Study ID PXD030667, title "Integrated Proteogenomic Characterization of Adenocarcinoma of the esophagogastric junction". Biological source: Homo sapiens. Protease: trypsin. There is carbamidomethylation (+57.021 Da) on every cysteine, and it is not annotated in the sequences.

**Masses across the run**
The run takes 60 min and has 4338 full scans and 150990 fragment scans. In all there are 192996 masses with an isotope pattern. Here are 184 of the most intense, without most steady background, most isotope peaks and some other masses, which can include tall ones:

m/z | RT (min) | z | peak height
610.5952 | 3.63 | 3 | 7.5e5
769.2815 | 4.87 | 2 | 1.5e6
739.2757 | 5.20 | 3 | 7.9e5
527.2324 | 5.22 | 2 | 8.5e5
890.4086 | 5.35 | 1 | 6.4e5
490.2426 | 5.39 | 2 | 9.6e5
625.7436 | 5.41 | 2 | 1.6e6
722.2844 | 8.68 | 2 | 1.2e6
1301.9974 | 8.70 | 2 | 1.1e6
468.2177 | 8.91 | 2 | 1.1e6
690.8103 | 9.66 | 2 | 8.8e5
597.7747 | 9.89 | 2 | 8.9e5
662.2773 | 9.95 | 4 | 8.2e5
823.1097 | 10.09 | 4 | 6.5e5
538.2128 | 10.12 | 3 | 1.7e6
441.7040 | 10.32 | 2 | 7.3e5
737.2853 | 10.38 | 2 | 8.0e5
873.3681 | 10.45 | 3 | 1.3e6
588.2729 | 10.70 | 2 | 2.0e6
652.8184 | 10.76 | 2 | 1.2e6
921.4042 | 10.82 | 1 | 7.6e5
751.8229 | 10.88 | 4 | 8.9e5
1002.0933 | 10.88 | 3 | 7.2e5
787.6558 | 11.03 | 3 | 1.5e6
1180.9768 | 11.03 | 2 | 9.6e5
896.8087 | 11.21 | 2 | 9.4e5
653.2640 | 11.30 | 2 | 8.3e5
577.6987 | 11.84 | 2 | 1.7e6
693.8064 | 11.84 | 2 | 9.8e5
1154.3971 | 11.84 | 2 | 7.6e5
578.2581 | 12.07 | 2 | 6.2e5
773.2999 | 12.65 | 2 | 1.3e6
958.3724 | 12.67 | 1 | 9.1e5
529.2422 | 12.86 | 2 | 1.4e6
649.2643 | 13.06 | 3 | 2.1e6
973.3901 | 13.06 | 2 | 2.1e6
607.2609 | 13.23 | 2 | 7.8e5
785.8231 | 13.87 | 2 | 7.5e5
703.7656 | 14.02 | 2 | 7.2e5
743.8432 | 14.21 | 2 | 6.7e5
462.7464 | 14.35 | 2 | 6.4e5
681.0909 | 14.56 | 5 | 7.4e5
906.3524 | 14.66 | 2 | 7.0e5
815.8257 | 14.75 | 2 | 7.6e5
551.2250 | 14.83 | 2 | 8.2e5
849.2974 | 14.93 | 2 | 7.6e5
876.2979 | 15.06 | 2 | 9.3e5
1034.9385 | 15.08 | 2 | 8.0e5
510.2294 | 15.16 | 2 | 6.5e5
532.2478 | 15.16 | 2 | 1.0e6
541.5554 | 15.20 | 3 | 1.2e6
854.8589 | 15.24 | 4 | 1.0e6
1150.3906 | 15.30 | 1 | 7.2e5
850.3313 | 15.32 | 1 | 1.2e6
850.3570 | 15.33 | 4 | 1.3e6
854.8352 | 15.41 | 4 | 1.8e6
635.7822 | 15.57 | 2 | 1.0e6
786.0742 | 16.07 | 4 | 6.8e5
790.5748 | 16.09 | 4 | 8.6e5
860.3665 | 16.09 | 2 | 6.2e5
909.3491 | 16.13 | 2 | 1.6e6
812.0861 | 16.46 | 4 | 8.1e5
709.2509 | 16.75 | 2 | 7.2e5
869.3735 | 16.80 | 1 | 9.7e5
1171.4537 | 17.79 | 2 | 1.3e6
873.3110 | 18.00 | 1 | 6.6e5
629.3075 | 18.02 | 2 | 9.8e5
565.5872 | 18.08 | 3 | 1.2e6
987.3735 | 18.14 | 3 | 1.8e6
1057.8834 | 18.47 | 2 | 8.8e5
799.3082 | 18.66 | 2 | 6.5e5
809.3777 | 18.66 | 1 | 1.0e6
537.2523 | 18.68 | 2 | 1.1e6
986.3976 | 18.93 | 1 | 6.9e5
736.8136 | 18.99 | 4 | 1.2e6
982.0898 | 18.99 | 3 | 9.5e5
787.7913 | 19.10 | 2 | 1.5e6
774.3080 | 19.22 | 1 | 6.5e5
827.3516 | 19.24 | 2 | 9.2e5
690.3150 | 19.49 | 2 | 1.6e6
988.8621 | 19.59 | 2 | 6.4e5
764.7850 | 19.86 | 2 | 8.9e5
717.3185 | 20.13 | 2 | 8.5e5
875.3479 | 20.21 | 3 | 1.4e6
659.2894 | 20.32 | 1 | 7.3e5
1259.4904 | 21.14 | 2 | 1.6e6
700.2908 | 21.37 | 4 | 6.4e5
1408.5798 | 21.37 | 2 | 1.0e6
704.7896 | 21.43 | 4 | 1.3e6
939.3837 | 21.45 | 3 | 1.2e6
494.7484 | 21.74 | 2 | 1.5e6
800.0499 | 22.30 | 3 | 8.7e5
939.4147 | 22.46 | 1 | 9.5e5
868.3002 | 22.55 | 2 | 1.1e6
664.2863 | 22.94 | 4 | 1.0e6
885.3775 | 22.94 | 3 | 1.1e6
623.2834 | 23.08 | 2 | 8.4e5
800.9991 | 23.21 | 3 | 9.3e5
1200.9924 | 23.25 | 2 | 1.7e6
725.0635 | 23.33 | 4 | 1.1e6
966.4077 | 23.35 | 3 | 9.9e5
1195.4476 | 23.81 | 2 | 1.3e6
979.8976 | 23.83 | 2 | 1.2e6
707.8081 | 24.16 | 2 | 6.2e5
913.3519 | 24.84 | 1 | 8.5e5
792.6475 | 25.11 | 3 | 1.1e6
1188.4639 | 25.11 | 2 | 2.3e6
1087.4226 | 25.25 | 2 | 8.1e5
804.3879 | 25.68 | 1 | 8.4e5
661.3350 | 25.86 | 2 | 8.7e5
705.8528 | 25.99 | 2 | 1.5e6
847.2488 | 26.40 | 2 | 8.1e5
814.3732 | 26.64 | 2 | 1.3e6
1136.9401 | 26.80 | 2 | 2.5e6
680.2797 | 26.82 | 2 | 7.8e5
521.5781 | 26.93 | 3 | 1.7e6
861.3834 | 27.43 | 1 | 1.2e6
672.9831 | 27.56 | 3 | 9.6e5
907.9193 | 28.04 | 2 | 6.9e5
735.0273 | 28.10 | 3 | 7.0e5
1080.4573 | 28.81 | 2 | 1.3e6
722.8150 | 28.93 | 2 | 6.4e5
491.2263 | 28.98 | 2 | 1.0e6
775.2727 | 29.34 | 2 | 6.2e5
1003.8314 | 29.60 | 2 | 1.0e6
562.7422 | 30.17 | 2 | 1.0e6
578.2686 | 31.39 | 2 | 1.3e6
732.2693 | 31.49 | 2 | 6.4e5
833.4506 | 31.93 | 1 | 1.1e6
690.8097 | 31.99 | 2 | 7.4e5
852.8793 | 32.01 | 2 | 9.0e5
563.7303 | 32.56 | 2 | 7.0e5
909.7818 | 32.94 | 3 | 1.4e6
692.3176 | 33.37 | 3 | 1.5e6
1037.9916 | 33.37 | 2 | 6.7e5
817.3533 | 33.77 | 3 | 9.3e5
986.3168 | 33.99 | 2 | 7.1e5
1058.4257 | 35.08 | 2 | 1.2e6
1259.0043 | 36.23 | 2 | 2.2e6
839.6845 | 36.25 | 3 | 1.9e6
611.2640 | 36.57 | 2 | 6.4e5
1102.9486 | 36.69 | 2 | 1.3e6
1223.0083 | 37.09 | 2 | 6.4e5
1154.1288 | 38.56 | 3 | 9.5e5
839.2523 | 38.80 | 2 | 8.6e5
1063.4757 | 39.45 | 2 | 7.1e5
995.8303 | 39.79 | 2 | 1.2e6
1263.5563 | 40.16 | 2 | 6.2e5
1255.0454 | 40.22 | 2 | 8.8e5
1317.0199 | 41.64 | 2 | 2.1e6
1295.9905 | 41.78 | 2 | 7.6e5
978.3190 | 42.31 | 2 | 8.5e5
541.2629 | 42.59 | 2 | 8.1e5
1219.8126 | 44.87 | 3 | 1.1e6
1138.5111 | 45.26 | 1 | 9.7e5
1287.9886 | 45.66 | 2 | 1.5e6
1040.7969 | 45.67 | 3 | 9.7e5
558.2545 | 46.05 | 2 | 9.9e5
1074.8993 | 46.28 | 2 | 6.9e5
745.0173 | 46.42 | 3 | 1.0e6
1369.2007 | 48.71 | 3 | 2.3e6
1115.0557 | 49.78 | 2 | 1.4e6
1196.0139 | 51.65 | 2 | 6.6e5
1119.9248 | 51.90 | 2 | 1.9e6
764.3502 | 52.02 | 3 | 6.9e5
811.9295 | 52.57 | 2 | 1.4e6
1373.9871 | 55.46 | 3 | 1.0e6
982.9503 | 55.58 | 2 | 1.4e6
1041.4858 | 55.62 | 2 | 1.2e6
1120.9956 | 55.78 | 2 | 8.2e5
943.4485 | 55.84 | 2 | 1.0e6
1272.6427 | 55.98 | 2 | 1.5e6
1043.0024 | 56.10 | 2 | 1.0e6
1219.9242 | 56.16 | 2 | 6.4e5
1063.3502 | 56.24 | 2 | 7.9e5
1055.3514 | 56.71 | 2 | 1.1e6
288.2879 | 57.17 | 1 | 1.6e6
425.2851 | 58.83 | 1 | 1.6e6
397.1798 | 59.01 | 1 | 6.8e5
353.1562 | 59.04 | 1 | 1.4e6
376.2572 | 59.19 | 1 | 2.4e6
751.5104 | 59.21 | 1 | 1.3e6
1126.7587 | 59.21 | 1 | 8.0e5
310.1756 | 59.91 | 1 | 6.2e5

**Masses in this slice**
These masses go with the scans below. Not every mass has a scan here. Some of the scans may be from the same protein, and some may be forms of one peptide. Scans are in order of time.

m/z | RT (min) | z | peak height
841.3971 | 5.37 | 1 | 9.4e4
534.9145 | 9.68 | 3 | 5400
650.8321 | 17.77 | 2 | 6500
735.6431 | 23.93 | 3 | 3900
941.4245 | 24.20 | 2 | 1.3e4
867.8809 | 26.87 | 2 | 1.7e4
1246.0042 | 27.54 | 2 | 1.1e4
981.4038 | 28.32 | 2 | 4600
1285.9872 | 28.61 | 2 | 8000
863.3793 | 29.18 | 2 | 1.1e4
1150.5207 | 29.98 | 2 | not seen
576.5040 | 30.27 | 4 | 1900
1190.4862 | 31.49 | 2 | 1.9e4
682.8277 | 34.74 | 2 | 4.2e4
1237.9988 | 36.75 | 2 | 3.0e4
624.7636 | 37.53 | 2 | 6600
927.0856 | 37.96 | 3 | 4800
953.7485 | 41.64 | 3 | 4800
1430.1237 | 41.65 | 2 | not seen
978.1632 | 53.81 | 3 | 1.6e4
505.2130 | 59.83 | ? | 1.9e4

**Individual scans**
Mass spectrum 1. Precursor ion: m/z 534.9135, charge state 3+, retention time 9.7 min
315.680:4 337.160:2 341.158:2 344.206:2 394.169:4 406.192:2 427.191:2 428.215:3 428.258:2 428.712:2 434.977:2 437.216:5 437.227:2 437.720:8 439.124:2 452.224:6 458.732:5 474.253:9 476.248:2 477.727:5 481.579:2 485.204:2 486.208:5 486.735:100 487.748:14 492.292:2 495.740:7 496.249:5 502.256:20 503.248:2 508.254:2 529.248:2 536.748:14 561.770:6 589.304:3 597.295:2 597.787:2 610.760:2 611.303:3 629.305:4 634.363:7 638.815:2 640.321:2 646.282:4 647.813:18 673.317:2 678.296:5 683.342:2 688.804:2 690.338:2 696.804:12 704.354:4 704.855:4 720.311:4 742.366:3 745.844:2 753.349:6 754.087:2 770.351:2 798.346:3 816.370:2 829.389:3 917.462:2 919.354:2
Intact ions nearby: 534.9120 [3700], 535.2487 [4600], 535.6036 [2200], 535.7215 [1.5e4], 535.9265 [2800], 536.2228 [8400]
Ranking: {"PLTAHS(+79.97)PHAHPETK": "very high"}
Protein: Cingulin-like protein 1 (CGNL1, Q0VF96)
Marked peaks: 502.256 = precursor-H3PO4³⁺; 647.813 = y12-H3PO4²⁺; 696.804 = y12²⁺; 474.253 = y4; 561.770 = y10-H3PO4²⁺; 753.349 = y13²⁺; 678.296 = b12²⁺; 458.732 = y8²⁺; 704.855 = y13-H3PO4²⁺ iso1; 629.305 = b12-H3PO4²⁺; 704.354 = y13-H3PO4²⁺; 646.282 = y11²⁺; 589.304 = b6-H3PO4; 611.303 = y5; 610.760 = y10²⁺; 529.248 = precursor-NH3³⁺; 597.295 = y11-H3PO4²⁺

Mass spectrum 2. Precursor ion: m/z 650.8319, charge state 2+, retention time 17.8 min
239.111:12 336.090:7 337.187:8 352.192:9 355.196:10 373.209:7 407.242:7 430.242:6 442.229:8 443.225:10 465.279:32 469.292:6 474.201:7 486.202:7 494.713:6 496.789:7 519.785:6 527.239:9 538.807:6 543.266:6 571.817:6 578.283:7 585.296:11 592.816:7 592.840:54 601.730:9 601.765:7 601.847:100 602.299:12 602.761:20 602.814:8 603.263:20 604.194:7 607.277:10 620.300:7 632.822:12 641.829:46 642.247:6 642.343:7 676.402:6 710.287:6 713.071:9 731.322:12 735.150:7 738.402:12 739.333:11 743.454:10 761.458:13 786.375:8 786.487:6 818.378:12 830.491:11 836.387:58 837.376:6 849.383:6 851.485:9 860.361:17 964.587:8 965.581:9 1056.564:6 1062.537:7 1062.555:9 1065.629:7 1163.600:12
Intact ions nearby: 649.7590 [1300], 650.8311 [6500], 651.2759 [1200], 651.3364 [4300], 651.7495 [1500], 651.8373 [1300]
Ranking: {"HTIIPAKS(+79.97)PEK": "very high"}
Protein: Myoferlin (MYOF, Q9NZM1)
Marked peaks: 601.847 = precursor-H3PO4²⁺; 836.387 = y7; 641.829 = precursor-H2O²⁺; 465.279 = b4; 761.458 = b7; 239.111 = b2; 1163.600 = y10; 738.402 = y7-H3PO4; 818.378 = y7-H2O; 739.333 = y6; 830.491 = b8-H3PO4; 355.196 = y3-H2O; 743.454 = b7-H2O; 352.192 = b3; 1062.555 = y9; 851.485 = y8-H3PO4; 964.587 = y9-H3PO4; 442.229 = y4-H3PO4; 1065.629 = y10-H3PO4; 373.209 = y3; 1056.564 = b10-H3PO4

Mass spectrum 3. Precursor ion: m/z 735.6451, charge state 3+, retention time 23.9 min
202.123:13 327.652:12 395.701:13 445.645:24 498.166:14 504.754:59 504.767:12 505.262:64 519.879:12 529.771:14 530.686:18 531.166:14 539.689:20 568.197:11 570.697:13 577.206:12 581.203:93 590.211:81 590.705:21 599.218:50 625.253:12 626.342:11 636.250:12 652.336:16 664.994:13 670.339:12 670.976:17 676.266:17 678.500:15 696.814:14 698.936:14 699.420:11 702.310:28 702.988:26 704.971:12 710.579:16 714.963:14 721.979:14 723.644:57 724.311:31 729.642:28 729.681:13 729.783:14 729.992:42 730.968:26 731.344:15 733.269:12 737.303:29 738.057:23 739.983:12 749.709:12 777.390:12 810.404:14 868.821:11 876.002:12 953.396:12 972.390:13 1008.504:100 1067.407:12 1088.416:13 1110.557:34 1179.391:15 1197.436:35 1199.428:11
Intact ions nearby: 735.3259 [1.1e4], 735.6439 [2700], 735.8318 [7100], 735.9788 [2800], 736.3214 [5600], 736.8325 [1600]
Ranking: {"S(+79.97)RRSS(+79.97)SSSTTPTSANSLYR": "very low", "S(+79.97)RRS(+79.97)SSSSTTPTSANSLYR": "very low", "SRRS(+79.97)S(+79.97)SSSTTPTSANSLYR": "very low", "S(+79.97)RRSSS(+79.97)SSTTPTSANSLYR": "very low"}
The fragments leave the site open.
Protein: Cingulin-like protein 1 (CGNL1, Q0VF96), if the peptide is right
Marked peaks, assuming the first: 1008.504 = y9; 590.211 = b10-H2O²⁺; 504.754 = y9²⁺; 599.218 = b10²⁺; 729.642 = precursor-H2O³⁺; 702.988 = precursor-H3PO4³⁺; 445.645 = b7-H2O²⁺; 590.705 = b10-NH3²⁺; 539.689 = b9-H2O²⁺; 652.336 = y5; 498.166 = b8²⁺; 810.404 = y7; 733.269 = b13-NH3²⁺; 636.250 = b5-H3PO4; 868.821 = b16-H2O²⁺

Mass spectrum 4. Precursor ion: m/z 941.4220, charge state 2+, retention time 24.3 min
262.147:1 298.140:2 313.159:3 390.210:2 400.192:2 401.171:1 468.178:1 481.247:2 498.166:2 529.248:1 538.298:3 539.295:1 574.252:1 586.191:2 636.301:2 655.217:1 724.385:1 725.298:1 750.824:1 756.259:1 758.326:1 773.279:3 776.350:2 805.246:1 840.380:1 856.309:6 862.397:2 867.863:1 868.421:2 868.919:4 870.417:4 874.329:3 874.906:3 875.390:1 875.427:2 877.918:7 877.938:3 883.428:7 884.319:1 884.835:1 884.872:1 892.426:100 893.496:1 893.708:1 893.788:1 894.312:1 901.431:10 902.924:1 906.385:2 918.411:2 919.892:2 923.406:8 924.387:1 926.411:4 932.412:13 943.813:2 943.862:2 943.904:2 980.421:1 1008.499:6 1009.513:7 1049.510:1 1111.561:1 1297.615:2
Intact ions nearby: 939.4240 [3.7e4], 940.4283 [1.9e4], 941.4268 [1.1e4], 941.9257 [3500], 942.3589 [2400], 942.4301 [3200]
Ranking: {"RSS(+79.97)SSSTTPTSANSLYR": "very low", "RS(+79.97)SSSSTTPTSANSLYR": "very low", "RSSS(+79.97)SSTTPTSANSLYR": "very low"}
The fragments leave the site open.
Protein: Cingulin-like protein 1 (CGNL1, Q0VF96)
Marked peaks, assuming the first: 892.426 = precursor-H3PO4²⁺; 932.412 = precursor-H2O²⁺; 1008.499 = y9; 856.309 = b8-H2O; 313.159 = b3-H3PO4; 874.329 = b8; 538.298 = y4; 773.279 = b7; 498.166 = b4; 400.192 = b4-H3PO4; 776.350 = b8-H3PO4; 1297.615 = y12; 655.217 = b6-NH3; 574.252 = b6-H3PO4; 756.259 = b7-NH3

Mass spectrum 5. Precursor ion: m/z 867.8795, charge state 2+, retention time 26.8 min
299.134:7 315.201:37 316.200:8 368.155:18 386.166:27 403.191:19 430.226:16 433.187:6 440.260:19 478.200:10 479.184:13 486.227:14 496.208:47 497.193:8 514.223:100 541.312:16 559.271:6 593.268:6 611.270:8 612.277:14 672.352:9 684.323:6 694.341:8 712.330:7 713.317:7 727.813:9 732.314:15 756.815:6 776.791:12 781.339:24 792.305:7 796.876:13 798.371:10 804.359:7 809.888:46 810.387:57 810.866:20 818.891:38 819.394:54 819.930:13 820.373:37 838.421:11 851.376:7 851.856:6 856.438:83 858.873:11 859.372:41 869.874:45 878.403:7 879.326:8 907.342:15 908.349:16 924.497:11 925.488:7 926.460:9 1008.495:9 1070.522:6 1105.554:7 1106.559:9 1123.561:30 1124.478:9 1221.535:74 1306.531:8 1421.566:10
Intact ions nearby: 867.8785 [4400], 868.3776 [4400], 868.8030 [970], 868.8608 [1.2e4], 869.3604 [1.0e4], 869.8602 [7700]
Ranking: {"PSNSQPTS(+79.97)PSLEDPAK": "high"}
Protein: Cingulin-like protein 1 (CGNL1, Q0VF96)
Marked peaks: 514.223 = b5; 856.438 = y8; 1221.535 = y11; 819.394 = precursor-H3PO4²⁺ iso1; 496.208 = b5-H2O; 859.372 = precursor-NH3²⁺; 818.891 = precursor-H3PO4²⁺; 315.201 = y3; 1123.561 = y11-H3PO4; 386.166 = b4; 781.339 = b8-H3PO4; 368.155 = b4-H2O; 430.226 = y4; 486.227 = a5; 838.421 = y8-H2O; 858.873 = precursor-H2O²⁺; 672.352 = y6; 1124.478 = y10; 611.270 = b6; 879.326 = b8; 497.193 = b5-NH3; 712.330 = b7; 878.403 = b9-H3PO4; 299.134 = b3; 559.271 = y5; 593.268 = b6-H2O

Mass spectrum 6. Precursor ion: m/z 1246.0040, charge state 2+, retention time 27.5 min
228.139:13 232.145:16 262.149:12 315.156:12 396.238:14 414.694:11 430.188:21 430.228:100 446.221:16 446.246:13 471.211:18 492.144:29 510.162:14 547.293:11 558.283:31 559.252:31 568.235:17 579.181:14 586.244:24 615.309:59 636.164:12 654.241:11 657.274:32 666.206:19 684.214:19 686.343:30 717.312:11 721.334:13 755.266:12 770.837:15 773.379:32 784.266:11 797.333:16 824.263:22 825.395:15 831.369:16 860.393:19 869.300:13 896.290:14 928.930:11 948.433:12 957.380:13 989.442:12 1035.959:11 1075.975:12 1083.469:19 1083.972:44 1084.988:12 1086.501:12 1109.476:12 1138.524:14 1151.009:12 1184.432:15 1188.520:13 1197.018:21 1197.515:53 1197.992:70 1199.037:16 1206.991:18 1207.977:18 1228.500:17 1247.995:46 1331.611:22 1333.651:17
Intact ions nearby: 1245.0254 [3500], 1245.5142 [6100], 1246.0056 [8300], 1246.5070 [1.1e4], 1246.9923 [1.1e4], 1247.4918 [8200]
Ranking: {"TGS(+79.97)PSSSASACSPGGM(+15.99)LSSAGGAPEGK": "low", "T(+79.97)GSPSSSASACSPGGM(+15.99)LSSAGGAPEGK": "very low"}
The fragments leave the site open.
Protein: Zinc finger protein 503 (ZNF503, Q96F45), if the peptide is right
Marked peaks, assuming the first: 430.228 = y4; 615.309 = y7; 1197.515 = precursor-H3PO4²⁺ iso1; 1083.972 = y24²⁺ iso1; 657.274 = b8-H3PO4; 773.379 = y9; 558.283 = y6; 559.252 = internal-PGGM(+15.99)LS; 686.343 = y8; 492.144 = b5-H2O; 586.244 = b7-H3PO4; 1331.611 = y15; 1197.018 = precursor-H3PO4²⁺; 430.188 = internal-PSSSA; 684.214 = b7; 1083.469 = y24²⁺; 666.206 = b7-H2O; 579.181 = b6-H2O; 510.162 = b5; 755.266 = b8

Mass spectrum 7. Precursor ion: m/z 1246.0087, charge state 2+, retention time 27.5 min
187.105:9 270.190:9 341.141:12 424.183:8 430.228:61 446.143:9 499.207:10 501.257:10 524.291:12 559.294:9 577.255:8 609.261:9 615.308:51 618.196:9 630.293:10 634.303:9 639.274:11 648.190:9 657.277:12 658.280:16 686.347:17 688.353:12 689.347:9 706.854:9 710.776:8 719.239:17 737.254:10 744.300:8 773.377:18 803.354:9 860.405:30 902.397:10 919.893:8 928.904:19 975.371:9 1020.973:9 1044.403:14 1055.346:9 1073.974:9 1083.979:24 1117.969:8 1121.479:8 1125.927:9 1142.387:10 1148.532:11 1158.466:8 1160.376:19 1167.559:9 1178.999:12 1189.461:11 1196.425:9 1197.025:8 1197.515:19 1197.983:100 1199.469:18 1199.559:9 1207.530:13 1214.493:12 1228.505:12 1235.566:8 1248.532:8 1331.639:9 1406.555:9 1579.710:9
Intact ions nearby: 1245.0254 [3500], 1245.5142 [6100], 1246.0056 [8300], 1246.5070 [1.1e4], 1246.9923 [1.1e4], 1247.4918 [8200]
Ranking: {"TGS(+79.97)PSSSASACSPGGM(+15.99)LSSAGGAPEGK": "low", "T(+79.97)GSPSSSASACSPGGM(+15.99)LSSAGGAPEGK": "very low", "TGSPSS(+79.97)SASACSPGGM(+15.99)LSSAGGAPEGK": "very low", "TGSPS(+79.97)SSASACSPGGM(+15.99)LSSAGGAPEGK": "very low"}
The fragments leave the site open.
Protein: Zinc finger protein 503 (ZNF503, Q96F45), if the peptide is right
Marked peaks, assuming the first: 430.228 = y4; 615.308 = y7; 860.405 = y10; 1160.376 = b12; 773.377 = y9; 686.347 = y8; 657.277 = b8-H3PO4; 501.257 = y5; 737.254 = b8-H2O; 1142.387 = b12-H2O; 499.207 = b6-H3PO4; 187.105 = y2-NH3; 975.371 = b11-H3PO4; 1055.346 = b11-H2O; 1331.639 = y15; 1117.969 = y25-H3PO4²⁺; 1197.025 = precursor-H3PO4²⁺; 1158.466 = y25-NH3²⁺

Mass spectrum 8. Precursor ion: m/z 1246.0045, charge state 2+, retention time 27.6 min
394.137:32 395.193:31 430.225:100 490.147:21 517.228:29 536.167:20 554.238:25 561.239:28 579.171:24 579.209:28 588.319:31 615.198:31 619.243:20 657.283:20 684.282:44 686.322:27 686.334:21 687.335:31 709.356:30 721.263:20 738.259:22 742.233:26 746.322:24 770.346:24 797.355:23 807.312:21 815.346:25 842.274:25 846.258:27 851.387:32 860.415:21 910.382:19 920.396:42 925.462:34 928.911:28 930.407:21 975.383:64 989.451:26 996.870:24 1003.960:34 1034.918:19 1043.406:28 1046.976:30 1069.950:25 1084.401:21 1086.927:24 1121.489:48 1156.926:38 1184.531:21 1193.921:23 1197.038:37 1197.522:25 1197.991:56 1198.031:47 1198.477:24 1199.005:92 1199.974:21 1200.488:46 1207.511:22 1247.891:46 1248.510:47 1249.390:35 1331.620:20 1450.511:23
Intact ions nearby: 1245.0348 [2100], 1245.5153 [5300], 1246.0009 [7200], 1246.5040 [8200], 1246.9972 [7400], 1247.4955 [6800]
Ranking: {"TGSPSSSASACS(+79.97)PGGM(+15.99)LSSAGGAPEGK": "very low", "TGS(+79.97)PSSSASACSPGGM(+15.99)LSSAGGAPEGK": "very low", "TGSPSSSAS(+79.97)ACSPGGM(+15.99)LSSAGGAPEGK": "very low", "TGSPSSS(+79.97)ASACSPGGM(+15.99)LSSAGGAPEGK": "very low"}
The fragments leave the site open.
Protein: Zinc finger protein 503 (ZNF503, Q96F45), if the peptide is right
Marked peaks, assuming the first: 430.225 = y4; 975.383 = b11-H2O; 1197.038 = precursor-H3PO4²⁺; 517.228 = b6; 815.346 = b10-H2O; 860.415 = y10; 686.334 = y8; 657.283 = b8-H2O; 1331.620 = y15

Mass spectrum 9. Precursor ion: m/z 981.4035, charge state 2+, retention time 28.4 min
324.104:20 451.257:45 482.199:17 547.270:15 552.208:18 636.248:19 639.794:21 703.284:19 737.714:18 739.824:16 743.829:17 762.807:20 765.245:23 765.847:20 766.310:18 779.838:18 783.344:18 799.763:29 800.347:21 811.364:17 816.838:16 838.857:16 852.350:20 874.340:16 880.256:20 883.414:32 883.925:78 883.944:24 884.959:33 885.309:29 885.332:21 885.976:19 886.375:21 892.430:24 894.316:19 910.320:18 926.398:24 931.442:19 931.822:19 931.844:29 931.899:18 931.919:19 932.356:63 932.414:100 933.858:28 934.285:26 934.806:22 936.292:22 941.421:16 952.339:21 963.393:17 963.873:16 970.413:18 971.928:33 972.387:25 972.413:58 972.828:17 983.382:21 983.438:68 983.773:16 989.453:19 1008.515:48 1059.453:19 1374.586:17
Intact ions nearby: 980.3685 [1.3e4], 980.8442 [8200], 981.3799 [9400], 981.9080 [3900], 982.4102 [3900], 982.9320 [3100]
Ranking: {"RS(+79.97)SSSSTT(+79.97)PTSANSLYR": "very low", "RSS(+79.97)SSSTT(+79.97)PTSANSLYR": "very low", "RSSS(+79.97)SSTT(+79.97)PTSANSLYR": "very low", "RSSSS(+79.97)STT(+79.97)PTSANSLYR": "very low"}
The fragments leave the site open.
Protein: Cingulin-like protein 1 (CGNL1, Q0VF96), if the peptide is right
Marked peaks, assuming the first: 932.414 = precursor-H3PO4²⁺; 1008.515 = y9; 451.257 = y3; 972.387 = precursor-H2O²⁺; 936.292 = b8-H2O; 885.332 = b16-H2O²⁺; 324.104 = b2

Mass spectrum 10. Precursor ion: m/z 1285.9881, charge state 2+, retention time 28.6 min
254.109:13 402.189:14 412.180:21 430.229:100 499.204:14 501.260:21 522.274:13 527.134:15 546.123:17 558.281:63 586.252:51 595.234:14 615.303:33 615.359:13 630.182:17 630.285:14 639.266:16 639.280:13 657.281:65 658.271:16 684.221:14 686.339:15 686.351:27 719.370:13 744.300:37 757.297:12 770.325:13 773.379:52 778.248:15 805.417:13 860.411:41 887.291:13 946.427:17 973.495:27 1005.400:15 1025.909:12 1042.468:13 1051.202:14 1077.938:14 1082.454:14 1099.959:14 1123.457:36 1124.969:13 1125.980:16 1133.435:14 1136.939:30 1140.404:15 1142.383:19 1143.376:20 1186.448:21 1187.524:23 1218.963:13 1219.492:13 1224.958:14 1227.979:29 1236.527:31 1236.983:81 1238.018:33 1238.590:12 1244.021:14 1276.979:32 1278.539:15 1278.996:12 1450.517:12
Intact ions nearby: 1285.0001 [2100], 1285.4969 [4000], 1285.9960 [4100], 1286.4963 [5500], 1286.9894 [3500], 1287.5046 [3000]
Ranking: {"T(+79.97)GSPSSSASACS(+79.97)PGGM(+15.99)LSSAGGAPEGK": "low", "TGS(+79.97)PSSSASACS(+79.97)PGGM(+15.99)LSSAGGAPEGK": "very low", "TGSPSSS(+79.97)ASACS(+79.97)PGGM(+15.99)LSSAGGAPEGK": "very low", "TGSPS(+79.97)SSASACS(+79.97)PGGM(+15.99)LSSAGGAPEGK": "very low"}
The fragments leave the site open.
Protein: Zinc finger protein 503 (ZNF503, Q96F45)
Marked peaks, assuming the first: 430.229 = y4; 657.281 = b8-H3PO4; 558.281 = y6; 773.379 = y9; 586.252 = b7-H3PO4; 860.411 = y10; 1123.457 = y24²⁺; 615.303 = y7; 1276.979 = precursor-H2O²⁺; 973.495 = y11; 686.351 = y8; 501.260 = y5; 412.180 = b5-H3PO4; 1142.383 = b12-H3PO4; 684.221 = b7

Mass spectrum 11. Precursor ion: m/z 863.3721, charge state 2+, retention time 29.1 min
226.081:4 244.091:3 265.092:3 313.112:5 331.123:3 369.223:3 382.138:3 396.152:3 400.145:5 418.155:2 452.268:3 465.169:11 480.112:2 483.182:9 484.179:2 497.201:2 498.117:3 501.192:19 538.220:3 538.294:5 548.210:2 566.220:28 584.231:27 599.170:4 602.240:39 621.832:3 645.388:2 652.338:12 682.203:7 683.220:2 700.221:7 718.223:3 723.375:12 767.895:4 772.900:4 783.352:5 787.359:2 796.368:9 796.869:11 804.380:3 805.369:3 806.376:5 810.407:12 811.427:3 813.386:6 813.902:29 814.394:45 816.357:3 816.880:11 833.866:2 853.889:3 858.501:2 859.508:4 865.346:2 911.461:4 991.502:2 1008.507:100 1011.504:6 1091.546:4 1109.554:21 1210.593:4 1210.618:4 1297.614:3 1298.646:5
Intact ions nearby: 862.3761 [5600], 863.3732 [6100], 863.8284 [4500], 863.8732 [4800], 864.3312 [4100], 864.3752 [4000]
Ranking: {"S(+79.97)SSSSTTPTSANSLYR": "very low", "SSS(+79.97)SSTTPTSANSLYR": "very low", "SSSS(+79.97)STTPTSANSLYR": "very low", "SS(+79.97)SSSTTPTSANSLYR": "very low"}
The fragments leave the site open.
Protein: Cingulin-like protein 1 (CGNL1, Q0VF96)
Marked peaks, assuming the first: 1008.507 = y9; 1109.554 = y10; 723.375 = y6; 652.338 = y5; 810.407 = y7; 700.221 = b7-H2O; 538.294 = y4; 911.461 = y8; 599.170 = b6-H2O; 1091.546 = y10-H2O; 1210.618 = y11; 498.117 = b5-H2O; 331.123 = b4-H3PO4; 718.223 = b7; 1297.614 = y12; 244.091 = b3-H3PO4; 418.155 = b5-H3PO4

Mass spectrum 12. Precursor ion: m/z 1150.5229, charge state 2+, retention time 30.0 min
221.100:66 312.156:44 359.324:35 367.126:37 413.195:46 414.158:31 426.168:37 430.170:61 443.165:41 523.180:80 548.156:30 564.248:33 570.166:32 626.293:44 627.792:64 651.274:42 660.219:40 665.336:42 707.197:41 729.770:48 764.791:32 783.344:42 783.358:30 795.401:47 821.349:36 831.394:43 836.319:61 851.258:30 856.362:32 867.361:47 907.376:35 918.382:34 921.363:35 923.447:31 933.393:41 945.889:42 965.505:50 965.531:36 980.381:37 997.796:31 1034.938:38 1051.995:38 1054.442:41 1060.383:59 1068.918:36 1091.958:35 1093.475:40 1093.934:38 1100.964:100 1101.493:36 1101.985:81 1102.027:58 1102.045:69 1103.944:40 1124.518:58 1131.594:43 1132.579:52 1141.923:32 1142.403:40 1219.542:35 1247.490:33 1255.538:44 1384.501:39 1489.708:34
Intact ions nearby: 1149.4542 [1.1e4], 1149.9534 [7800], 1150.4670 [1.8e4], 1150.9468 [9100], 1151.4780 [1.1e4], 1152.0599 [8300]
Ranking: {"EHYPVSSPSSPS(+79.97)PPAQPGGVSR": "low"}
Protein: Ankyrin repeat domain-containing protein 17 (ANKRD17, O75179), if the peptide is right
Marked peaks: 430.170 = b3; 965.505 = y10; 626.293 = b5; 1131.594 = y12-H3PO4; 933.393 = b18-NH3²⁺; 1054.442 = b21-H2O²⁺; 856.362 = b16-NH3²⁺

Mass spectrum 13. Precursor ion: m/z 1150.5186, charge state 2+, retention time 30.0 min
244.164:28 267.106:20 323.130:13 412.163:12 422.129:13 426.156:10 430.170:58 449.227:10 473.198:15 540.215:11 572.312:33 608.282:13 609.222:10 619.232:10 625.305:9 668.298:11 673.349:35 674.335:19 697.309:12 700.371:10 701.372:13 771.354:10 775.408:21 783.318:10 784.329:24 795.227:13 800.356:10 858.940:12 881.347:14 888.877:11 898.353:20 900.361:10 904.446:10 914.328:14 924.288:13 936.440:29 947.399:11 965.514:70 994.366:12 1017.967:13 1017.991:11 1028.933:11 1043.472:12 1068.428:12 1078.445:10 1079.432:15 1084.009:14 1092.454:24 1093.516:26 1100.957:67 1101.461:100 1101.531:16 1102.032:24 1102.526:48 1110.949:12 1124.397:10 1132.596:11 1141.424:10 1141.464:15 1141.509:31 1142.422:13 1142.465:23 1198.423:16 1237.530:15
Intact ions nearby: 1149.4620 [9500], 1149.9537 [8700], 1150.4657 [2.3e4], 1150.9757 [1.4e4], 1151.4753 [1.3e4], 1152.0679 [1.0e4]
Ranking: {"EHYPVSSPSSPS(+79.97)PPAQPGGVSR": "low", "EHYPVSSPSS(+79.97)PSPPAQPGGVSR": "very low", "EHYPVSSPS(+79.97)SPSPPAQPGGVSR": "very low"}
The fragments leave the site open.
Protein: Ankyrin repeat domain-containing protein 17 (ANKRD17, O75179)
Marked peaks, assuming the first: 965.514 = y10; 430.170 = b3; 1102.526 = precursor-H3PO4²⁺ iso2; 572.312 = y6; 1141.509 = precursor-H2O²⁺; 1102.032 = precursor-H3PO4²⁺ iso1; 267.106 = b2; 1101.531 = precursor-H3PO4²⁺; 608.282 = b5-H2O; 412.163 = b3-H2O; 700.371 = y7; 800.356 = b7

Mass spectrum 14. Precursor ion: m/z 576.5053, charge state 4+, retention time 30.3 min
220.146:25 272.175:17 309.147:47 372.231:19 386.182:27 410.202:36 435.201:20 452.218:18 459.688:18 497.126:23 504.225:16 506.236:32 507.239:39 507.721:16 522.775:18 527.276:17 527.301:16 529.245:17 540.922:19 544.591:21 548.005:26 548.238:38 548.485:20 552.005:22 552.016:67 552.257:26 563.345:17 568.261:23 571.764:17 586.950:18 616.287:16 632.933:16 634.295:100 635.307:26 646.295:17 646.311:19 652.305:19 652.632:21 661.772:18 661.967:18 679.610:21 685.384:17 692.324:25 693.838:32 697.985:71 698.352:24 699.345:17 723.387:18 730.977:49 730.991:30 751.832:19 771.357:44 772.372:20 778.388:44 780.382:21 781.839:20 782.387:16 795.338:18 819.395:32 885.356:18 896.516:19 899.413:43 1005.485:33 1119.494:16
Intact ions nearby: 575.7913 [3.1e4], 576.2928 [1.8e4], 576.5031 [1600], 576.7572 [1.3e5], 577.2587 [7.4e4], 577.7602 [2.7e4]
Ranking: {"IHRPMS(+79.97)DPGVFSQHQAMER": "high"}
Protein: Ankyrin repeat domain-containing protein 17 (ANKRD17, O75179)
Marked peaks: 634.295 = y5; 552.016 = precursor-H3PO4⁴⁺; 771.357 = y6; 899.413 = y7; 548.238 = y18⁴⁺; 410.202 = b7-H3PO4²⁺; 819.395 = b7-H3PO4; 506.236 = y4; 693.838 = y12²⁺; 386.182 = y6²⁺; 435.201 = y3; 548.485 = y18⁴⁺ iso1; 616.287 = y5-H2O; 632.933 = y16³⁺; 507.721 = b8²⁺

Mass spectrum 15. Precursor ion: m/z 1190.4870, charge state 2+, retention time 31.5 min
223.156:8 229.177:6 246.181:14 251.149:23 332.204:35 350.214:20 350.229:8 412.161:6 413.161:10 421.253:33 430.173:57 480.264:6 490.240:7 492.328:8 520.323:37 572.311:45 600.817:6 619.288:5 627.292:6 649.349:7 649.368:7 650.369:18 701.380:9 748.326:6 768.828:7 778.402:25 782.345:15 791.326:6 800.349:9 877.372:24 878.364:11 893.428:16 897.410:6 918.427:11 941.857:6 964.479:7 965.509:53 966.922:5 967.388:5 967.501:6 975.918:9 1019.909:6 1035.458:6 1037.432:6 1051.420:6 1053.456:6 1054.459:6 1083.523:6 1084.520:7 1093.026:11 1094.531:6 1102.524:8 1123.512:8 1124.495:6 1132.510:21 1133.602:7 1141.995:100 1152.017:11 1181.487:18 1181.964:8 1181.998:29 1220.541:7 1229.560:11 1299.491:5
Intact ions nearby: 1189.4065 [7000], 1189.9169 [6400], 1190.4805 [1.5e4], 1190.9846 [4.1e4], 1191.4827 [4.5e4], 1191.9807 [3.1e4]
Ranking: {"EHYPVSSPSS(+79.97)PS(+79.97)PPAQPGGVSR": "low", "EHYPVSSPS(+79.97)SPS(+79.97)PPAQPGGVSR": "very low"}
The fragments leave the site open.
Protein: Ankyrin repeat domain-containing protein 17 (ANKRD17, O75179)
Marked peaks, assuming the first: 430.173 = b3; 965.509 = y10; 572.311 = y6; 1181.998 = precursor-NH3²⁺; 1132.510 = y11; 1181.487 = precursor-H2O²⁺; 782.345 = b7-H2O; 1229.560 = y12; 800.349 = b7; 975.918 = y19²⁺; 412.161 = b3-H2O; 1054.459 = b21-H3PO4²⁺; 1051.420 = b20-NH3²⁺; 1053.456 = b10-H3PO4; 897.410 = b8; 966.922 = y19-H2O²⁺; 967.388 = y19-NH3²⁺

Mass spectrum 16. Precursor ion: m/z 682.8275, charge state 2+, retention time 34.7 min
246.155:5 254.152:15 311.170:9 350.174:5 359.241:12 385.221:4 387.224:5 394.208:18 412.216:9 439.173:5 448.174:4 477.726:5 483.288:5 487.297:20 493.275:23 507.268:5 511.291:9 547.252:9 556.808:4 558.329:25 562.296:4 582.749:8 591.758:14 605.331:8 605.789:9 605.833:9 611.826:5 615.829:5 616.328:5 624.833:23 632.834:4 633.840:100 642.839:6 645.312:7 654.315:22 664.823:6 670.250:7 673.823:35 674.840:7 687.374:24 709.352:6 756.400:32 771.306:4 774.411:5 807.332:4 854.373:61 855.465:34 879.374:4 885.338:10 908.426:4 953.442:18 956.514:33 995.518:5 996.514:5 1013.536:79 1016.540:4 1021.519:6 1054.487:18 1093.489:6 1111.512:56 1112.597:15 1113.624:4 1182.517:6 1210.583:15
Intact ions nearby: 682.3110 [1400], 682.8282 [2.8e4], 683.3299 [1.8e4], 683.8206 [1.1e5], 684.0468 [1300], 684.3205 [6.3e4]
Ranking: {"GPVGTVS(+79.97)EAQLAR": "very high"}
Protein: Myoferlin (MYOF, Q9NZM1)
Marked peaks: 633.840 = precursor-H3PO4²⁺; 1013.536 = y10-H3PO4; 854.373 = y7; 1111.512 = y10; 673.823 = precursor-H2O²⁺; 855.465 = y8-H3PO4; 956.514 = y9-H3PO4; 756.400 = y7-H3PO4; 558.329 = y5; 687.374 = y6; 493.275 = b6-H2O; 654.315 = y12²⁺; 487.297 = y4; 953.442 = y8; 1054.487 = y9; 394.208 = b5-H2O; 1112.597 = y11-H3PO4; 254.152 = b3; 1210.583 = y11; 359.241 = y3; 605.789 = y11²⁺; 605.833 = y12-H3PO4²⁺ iso1; 511.291 = b6; 412.216 = b5; 311.170 = b4; 547.252 = y10-H2O²⁺; 605.331 = y12-H3PO4²⁺; 645.312 = y12-H2O²⁺; 1093.489 = y10-H2O; 1021.519 = b11-H3PO4; 709.352 = b8-H3PO4; 483.288 = a6; 246.155 = y2; 507.268 = y10-H3PO4²⁺; 556.808 = y11-H3PO4²⁺; 807.332 = b8

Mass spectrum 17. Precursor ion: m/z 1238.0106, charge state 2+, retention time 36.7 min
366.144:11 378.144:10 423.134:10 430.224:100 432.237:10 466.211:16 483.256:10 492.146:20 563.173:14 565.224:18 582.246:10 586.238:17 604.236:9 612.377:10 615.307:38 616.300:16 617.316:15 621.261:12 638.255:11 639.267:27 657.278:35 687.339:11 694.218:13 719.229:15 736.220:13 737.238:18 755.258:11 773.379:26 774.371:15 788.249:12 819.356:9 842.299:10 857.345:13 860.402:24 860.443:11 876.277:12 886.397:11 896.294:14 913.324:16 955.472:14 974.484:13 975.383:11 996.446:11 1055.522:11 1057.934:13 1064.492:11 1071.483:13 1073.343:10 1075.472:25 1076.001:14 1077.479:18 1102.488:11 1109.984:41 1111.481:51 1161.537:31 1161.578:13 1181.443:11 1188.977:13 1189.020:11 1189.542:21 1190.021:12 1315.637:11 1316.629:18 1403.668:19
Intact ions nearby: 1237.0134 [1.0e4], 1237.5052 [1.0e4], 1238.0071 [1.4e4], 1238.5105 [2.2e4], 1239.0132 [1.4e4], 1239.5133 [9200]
Ranking: {"TGS(+79.97)PSSSASACSPGGMLSSAGGAPEGK": "moderate", "T(+79.97)GSPSSSASACSPGGMLSSAGGAPEGK": "very low"}
The fragments leave the site open.
Protein: Zinc finger protein 503 (ZNF503, Q96F45)
Marked peaks, assuming the first: 430.224 = y4; 1109.984 = y25-H3PO4²⁺; 615.307 = y7; 657.278 = b8-H3PO4; 1161.537 = y13; 773.379 = y9; 1075.472 = y24²⁺; 860.402 = y10; 492.146 = b5-H2O; 737.238 = b8-H2O; 586.238 = b7-H3PO4; 913.324 = b10; 955.472 = y11-H2O; 755.258 = b8; 1189.020 = precursor-H3PO4²⁺; 1315.637 = y15; 975.383 = b11-H3PO4; 483.256 = y5-H2O; 842.299 = b9; 1073.343 = b11; 423.134 = b4

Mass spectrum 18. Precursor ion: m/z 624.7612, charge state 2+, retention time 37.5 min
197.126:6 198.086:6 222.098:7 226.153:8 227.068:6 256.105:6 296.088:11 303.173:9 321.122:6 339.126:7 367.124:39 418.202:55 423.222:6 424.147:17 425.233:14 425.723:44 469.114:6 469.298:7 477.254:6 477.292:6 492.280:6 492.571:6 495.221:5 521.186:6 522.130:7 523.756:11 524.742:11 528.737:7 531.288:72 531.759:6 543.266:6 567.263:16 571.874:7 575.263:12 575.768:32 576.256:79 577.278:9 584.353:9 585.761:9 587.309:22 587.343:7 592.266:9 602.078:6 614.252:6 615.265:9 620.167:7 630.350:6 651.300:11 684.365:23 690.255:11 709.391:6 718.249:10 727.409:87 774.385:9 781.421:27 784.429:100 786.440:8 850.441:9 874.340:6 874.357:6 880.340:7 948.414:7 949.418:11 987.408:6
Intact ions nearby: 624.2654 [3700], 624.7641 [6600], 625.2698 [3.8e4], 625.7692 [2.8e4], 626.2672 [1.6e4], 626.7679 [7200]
Ranking: {"(-17.03)-QDS(+79.97)AGPVLDGAR": "very high"}
Protein: Cingulin-like protein 1 (CGNL1, Q0VF96)
Marked peaks: 784.429 = y8; 727.409 = y7; 531.288 = y5; 418.202 = y4; 367.124 = b4-H3PO4; 575.768 = precursor-H3PO4²⁺; 424.147 = b5-H3PO4; 296.088 = b3-H3PO4; 718.249 = b7; 303.173 = y3; 522.130 = b5; 227.068 = b2; 630.350 = y6; 709.391 = y7-H2O

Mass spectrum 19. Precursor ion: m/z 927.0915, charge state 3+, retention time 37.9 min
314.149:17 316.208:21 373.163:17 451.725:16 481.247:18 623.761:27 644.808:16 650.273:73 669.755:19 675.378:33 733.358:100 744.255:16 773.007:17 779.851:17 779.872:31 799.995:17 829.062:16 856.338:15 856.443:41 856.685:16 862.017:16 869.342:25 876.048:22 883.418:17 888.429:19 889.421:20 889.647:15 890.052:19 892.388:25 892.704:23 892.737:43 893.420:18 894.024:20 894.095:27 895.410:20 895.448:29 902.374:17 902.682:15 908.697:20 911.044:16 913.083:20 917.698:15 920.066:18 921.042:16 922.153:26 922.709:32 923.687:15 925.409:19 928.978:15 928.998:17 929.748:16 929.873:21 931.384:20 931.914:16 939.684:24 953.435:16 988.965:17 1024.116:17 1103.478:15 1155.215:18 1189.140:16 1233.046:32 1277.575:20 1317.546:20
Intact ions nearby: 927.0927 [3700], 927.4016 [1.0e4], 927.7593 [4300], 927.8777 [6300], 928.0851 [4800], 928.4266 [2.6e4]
Ranking: {"KPWTCFPKPSNSQPTS(+79.97)PSLEDPAK": "low", "KPWTCFPKPSNSQPT(+79.97)SPSLEDPAK": "very low"}
The fragments leave the site open.
Protein: Cingulin-like protein 1 (CGNL1, Q0VF96), if the peptide is right
Marked peaks, assuming the first: 856.443 = y8; 1233.046 = b21²⁺; 779.872 = b13²⁺; 1277.575 = y22²⁺; 953.435 = b16-H2O²⁺; 931.914 = y17²⁺

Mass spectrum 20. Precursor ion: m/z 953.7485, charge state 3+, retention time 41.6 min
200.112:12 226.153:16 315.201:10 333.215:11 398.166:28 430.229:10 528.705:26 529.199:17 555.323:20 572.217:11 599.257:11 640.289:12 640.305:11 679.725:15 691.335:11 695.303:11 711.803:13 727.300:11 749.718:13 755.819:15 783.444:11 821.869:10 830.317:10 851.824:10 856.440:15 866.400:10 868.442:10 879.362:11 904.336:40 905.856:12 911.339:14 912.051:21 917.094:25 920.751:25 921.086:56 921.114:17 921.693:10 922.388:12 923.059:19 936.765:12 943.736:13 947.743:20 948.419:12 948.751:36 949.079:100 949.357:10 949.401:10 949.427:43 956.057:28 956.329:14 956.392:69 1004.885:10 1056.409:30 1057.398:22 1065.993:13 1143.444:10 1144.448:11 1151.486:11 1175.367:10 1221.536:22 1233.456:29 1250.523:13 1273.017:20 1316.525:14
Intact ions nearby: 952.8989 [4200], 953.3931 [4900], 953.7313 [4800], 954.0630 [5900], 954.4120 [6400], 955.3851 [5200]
Compared with scan 5, this peptide measures about 1124.48 Da heavier. Shared peaks include scan 5's y3, y4, y8 and y11.
Ranking: {"KPWTCFPKPSNS(+79.97)QPTS(+79.97)PSLEDPAK": "low", "KPWTCFPKPS(+79.97)NSQPTS(+79.97)PSLEDPAK": "very low", "KPWTCFPKPSNS(+79.97)QPT(+79.97)SPSLEDPAK": "very low"}
The fragments leave the site open.
Protein: Cingulin-like protein 1 (CGNL1, Q0VF96), if the peptide is right
Marked peaks, assuming the first: 921.086 = precursor-H3PO4³⁺; 1221.536 = y11; 1273.017 = b21²⁺; 947.743 = precursor-H2O³⁺; 226.153 = b2; 755.819 = b12²⁺; 856.440 = y8; 315.201 = y3; 430.229 = y4

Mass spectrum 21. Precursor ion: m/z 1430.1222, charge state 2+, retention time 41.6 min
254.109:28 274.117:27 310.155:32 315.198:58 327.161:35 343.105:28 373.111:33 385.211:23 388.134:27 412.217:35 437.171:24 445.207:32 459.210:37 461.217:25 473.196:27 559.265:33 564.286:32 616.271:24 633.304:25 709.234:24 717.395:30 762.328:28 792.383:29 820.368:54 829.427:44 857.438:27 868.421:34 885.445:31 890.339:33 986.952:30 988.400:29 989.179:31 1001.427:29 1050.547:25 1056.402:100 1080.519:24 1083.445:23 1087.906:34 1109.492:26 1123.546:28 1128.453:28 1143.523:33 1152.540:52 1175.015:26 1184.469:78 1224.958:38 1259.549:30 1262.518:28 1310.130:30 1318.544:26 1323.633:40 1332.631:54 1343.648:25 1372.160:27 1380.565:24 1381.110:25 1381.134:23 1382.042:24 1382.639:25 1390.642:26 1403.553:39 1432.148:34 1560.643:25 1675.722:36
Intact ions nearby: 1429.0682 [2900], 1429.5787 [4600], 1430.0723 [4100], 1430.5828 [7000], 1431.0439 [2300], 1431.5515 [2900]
Ranking: {"KPWTCFPKPSNS(+79.97)QPTS(+79.97)PSLEDPAK": "very low", "KPWTCFPKPSNS(+79.97)QPTSPS(+79.97)LEDPAK": "very low", "KPWTCFPKPSNS(+79.97)QPT(+79.97)SPSLEDPAK": "very low"}
The fragments leave the site open.
Protein: Cingulin-like protein 1 (CGNL1, Q0VF96), if the peptide is right
Marked peaks, assuming the first: 315.198 = y3; 820.368 = b6; 412.217 = y4-H2O; 559.265 = y5; 792.383 = a6; 1123.546 = y11-H3PO4; 1343.648 = b11; 1381.134 = precursor-H3PO4²⁺

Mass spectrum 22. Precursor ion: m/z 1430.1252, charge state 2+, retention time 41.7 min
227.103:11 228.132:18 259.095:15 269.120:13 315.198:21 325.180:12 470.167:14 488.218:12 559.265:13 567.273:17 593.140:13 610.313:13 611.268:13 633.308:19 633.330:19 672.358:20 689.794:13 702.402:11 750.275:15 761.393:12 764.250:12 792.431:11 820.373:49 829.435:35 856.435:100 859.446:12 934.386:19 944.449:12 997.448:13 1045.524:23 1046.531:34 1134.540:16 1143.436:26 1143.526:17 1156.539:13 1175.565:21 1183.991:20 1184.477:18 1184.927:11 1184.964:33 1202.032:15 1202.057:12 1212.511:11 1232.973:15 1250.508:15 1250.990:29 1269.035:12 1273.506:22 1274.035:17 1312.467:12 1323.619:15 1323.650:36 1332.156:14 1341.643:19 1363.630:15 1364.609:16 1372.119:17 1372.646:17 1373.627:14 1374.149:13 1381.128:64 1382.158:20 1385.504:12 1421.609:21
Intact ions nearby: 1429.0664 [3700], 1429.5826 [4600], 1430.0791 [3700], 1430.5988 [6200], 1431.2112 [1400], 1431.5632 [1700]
Ranking: {"KPWTCFPKPSNS(+79.97)QPTS(+79.97)PSLEDPAK": "low", "KPWTCFPKPS(+79.97)NSQPTS(+79.97)PSLEDPAK": "very low", "KPWTCFPKPS(+79.97)NS(+79.97)QPTSPSLEDPAK": "very low", "KPWTCFPKPSNSQPT(+79.97)S(+79.97)PSLEDPAK": "very low"}
The fragments leave the site open.
Protein: Cingulin-like protein 1 (CGNL1, Q0VF96), if the peptide is right
Marked peaks, assuming the first: 856.435 = y8; 1381.128 = precursor-H3PO4²⁺; 820.373 = b6; 1045.524 = b8; 315.198 = y3; 1421.609 = precursor-NH3²⁺; 672.358 = y6; 750.275 = y13-NH3²⁺; 559.265 = y5

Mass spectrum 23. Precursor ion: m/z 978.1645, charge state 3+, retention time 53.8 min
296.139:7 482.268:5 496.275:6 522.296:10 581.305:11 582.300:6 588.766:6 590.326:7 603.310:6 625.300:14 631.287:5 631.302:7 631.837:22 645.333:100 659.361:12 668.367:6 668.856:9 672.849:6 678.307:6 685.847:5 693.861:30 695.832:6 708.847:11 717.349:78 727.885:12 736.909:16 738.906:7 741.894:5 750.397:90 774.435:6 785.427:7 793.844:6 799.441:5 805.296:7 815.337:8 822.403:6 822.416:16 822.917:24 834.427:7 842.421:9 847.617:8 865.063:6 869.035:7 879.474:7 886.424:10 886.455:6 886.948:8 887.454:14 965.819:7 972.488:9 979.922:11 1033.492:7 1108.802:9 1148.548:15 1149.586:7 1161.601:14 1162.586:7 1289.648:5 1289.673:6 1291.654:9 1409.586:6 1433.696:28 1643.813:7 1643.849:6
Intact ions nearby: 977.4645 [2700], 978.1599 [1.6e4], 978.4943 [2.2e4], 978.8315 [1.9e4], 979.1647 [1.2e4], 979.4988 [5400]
Ranking: {"TGHILHPEYLQPLPSTPVS(+79.97)PIELDAK": "high"}
Protein: Zinc finger protein 503 (ZNF503, Q96F45)
Marked peaks: 645.333 = b11²⁺; 750.397 = b13²⁺; 717.349 = y13²⁺; 693.861 = b12²⁺; 1433.696 = y13; 822.917 = y15²⁺ iso1; 822.416 = y15²⁺; 1148.548 = y10; 625.300 = y11²⁺; 1161.601 = b10; 659.361 = b6; 581.305 = b10²⁺; 708.847 = y13-NH3²⁺; 522.296 = b5; 1291.654 = b23-H2O²⁺; 972.488 = precursor-NH3³⁺; 785.427 = y7; 1643.813 = y15; 1033.492 = y9-H2O; 296.139 = b3; 1289.673 = b11; 886.455 = y16²⁺; 496.275 = internal-PLPST; 668.367 = y13-H3PO4²⁺; 741.894 = b13-NH3²⁺

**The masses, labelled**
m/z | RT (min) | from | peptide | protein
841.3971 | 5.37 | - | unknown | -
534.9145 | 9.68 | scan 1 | PLTAHS(+79.97)PHAHPETK | CGNL1
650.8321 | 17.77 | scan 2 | HTIIPAKS(+79.97)PEK | MYOF
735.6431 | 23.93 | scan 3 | S(+79.97)RRSS(+79.97)SSSTTPTSANSLYR (only a guess) | CGNL1, if the peptide is right
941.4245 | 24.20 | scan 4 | RSS(+79.97)SSSTTPTSANSLYR (site uncertain) | CGNL1
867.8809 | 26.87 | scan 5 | PSNSQPTS(+79.97)PSLEDPAK | CGNL1
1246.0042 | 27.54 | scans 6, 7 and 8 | TGS(+79.97)PSSSASACSPGGM(+15.99)LSSAGGAPEGK (uncertain) | ZNF503, if the peptide is right
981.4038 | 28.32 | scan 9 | RS(+79.97)SSSSTT(+79.97)PTSANSLYR (only a guess) | CGNL1, if the peptide is right
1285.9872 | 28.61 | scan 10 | T(+79.97)GSPSSSASACS(+79.97)PGGM(+15.99)LSSAGGAPEGK (site uncertain) | ZNF503
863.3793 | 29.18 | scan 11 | S(+79.97)SSSSTTPTSANSLYR (site uncertain) | CGNL1
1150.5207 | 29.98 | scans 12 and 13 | EHYPVSSPSSPS(+79.97)PPAQPGGVSR (site uncertain) | ANKRD17
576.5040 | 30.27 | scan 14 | IHRPMS(+79.97)DPGVFSQHQAMER | ANKRD17
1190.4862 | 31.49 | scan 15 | EHYPVSSPSS(+79.97)PS(+79.97)PPAQPGGVSR (site uncertain) | ANKRD17
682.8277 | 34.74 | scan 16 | GPVGTVS(+79.97)EAQLAR | MYOF
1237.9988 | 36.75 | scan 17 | TGS(+79.97)PSSSASACSPGGMLSSAGGAPEGK (site uncertain) | ZNF503
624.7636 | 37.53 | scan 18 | (-17.03)-QDS(+79.97)AGPVLDGAR | CGNL1
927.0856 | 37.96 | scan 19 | KPWTCFPKPSNSQPTS(+79.97)PSLEDPAK (uncertain) | CGNL1, if the peptide is right
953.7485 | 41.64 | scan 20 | KPWTCFPKPSNS(+79.97)QPTS(+79.97)PSLEDPAK (uncertain) | CGNL1, if the peptide is right
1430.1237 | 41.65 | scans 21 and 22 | KPWTCFPKPSNS(+79.97)QPTS(+79.97)PSLEDPAK (only a guess) | CGNL1, if the peptide is right
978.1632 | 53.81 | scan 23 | TGHILHPEYLQPLPSTPVS(+79.97)PIELDAK | ZNF503
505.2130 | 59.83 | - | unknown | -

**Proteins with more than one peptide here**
- Scans 1, 4, 5, 11 and 18: 5 peptides of Cingulin-like protein 1 (CGNL1, Q0VF96). These scans cover residues 195-210, 256-269, 281-292 and 295-311 of its 1302 residues. Scans 3, 9, 19, 20, 21 and 22 may belong here too.
- Scans 2 and 16: 2 peptides of Myoferlin (MYOF, Q9NZM1). These scans cover residues 168-180 and 1908-1918 of its 2061 residues.
- Scans 10, 17 and 23: 2 peptides of Zinc finger protein 503 (ZNF503, Q96F45). These scans cover residues 84-109 and 226-252 of its 646 residues. Scans 6, 7 and 8 may belong here too.
- Scans 13, 14 and 15: 2 peptides of Ankyrin repeat domain-containing protein 17 (ANKRD17, O75179). These scans cover residues 2036-2057 and 2484-2502 of its 2603 residues. Scan 12 may belong here too.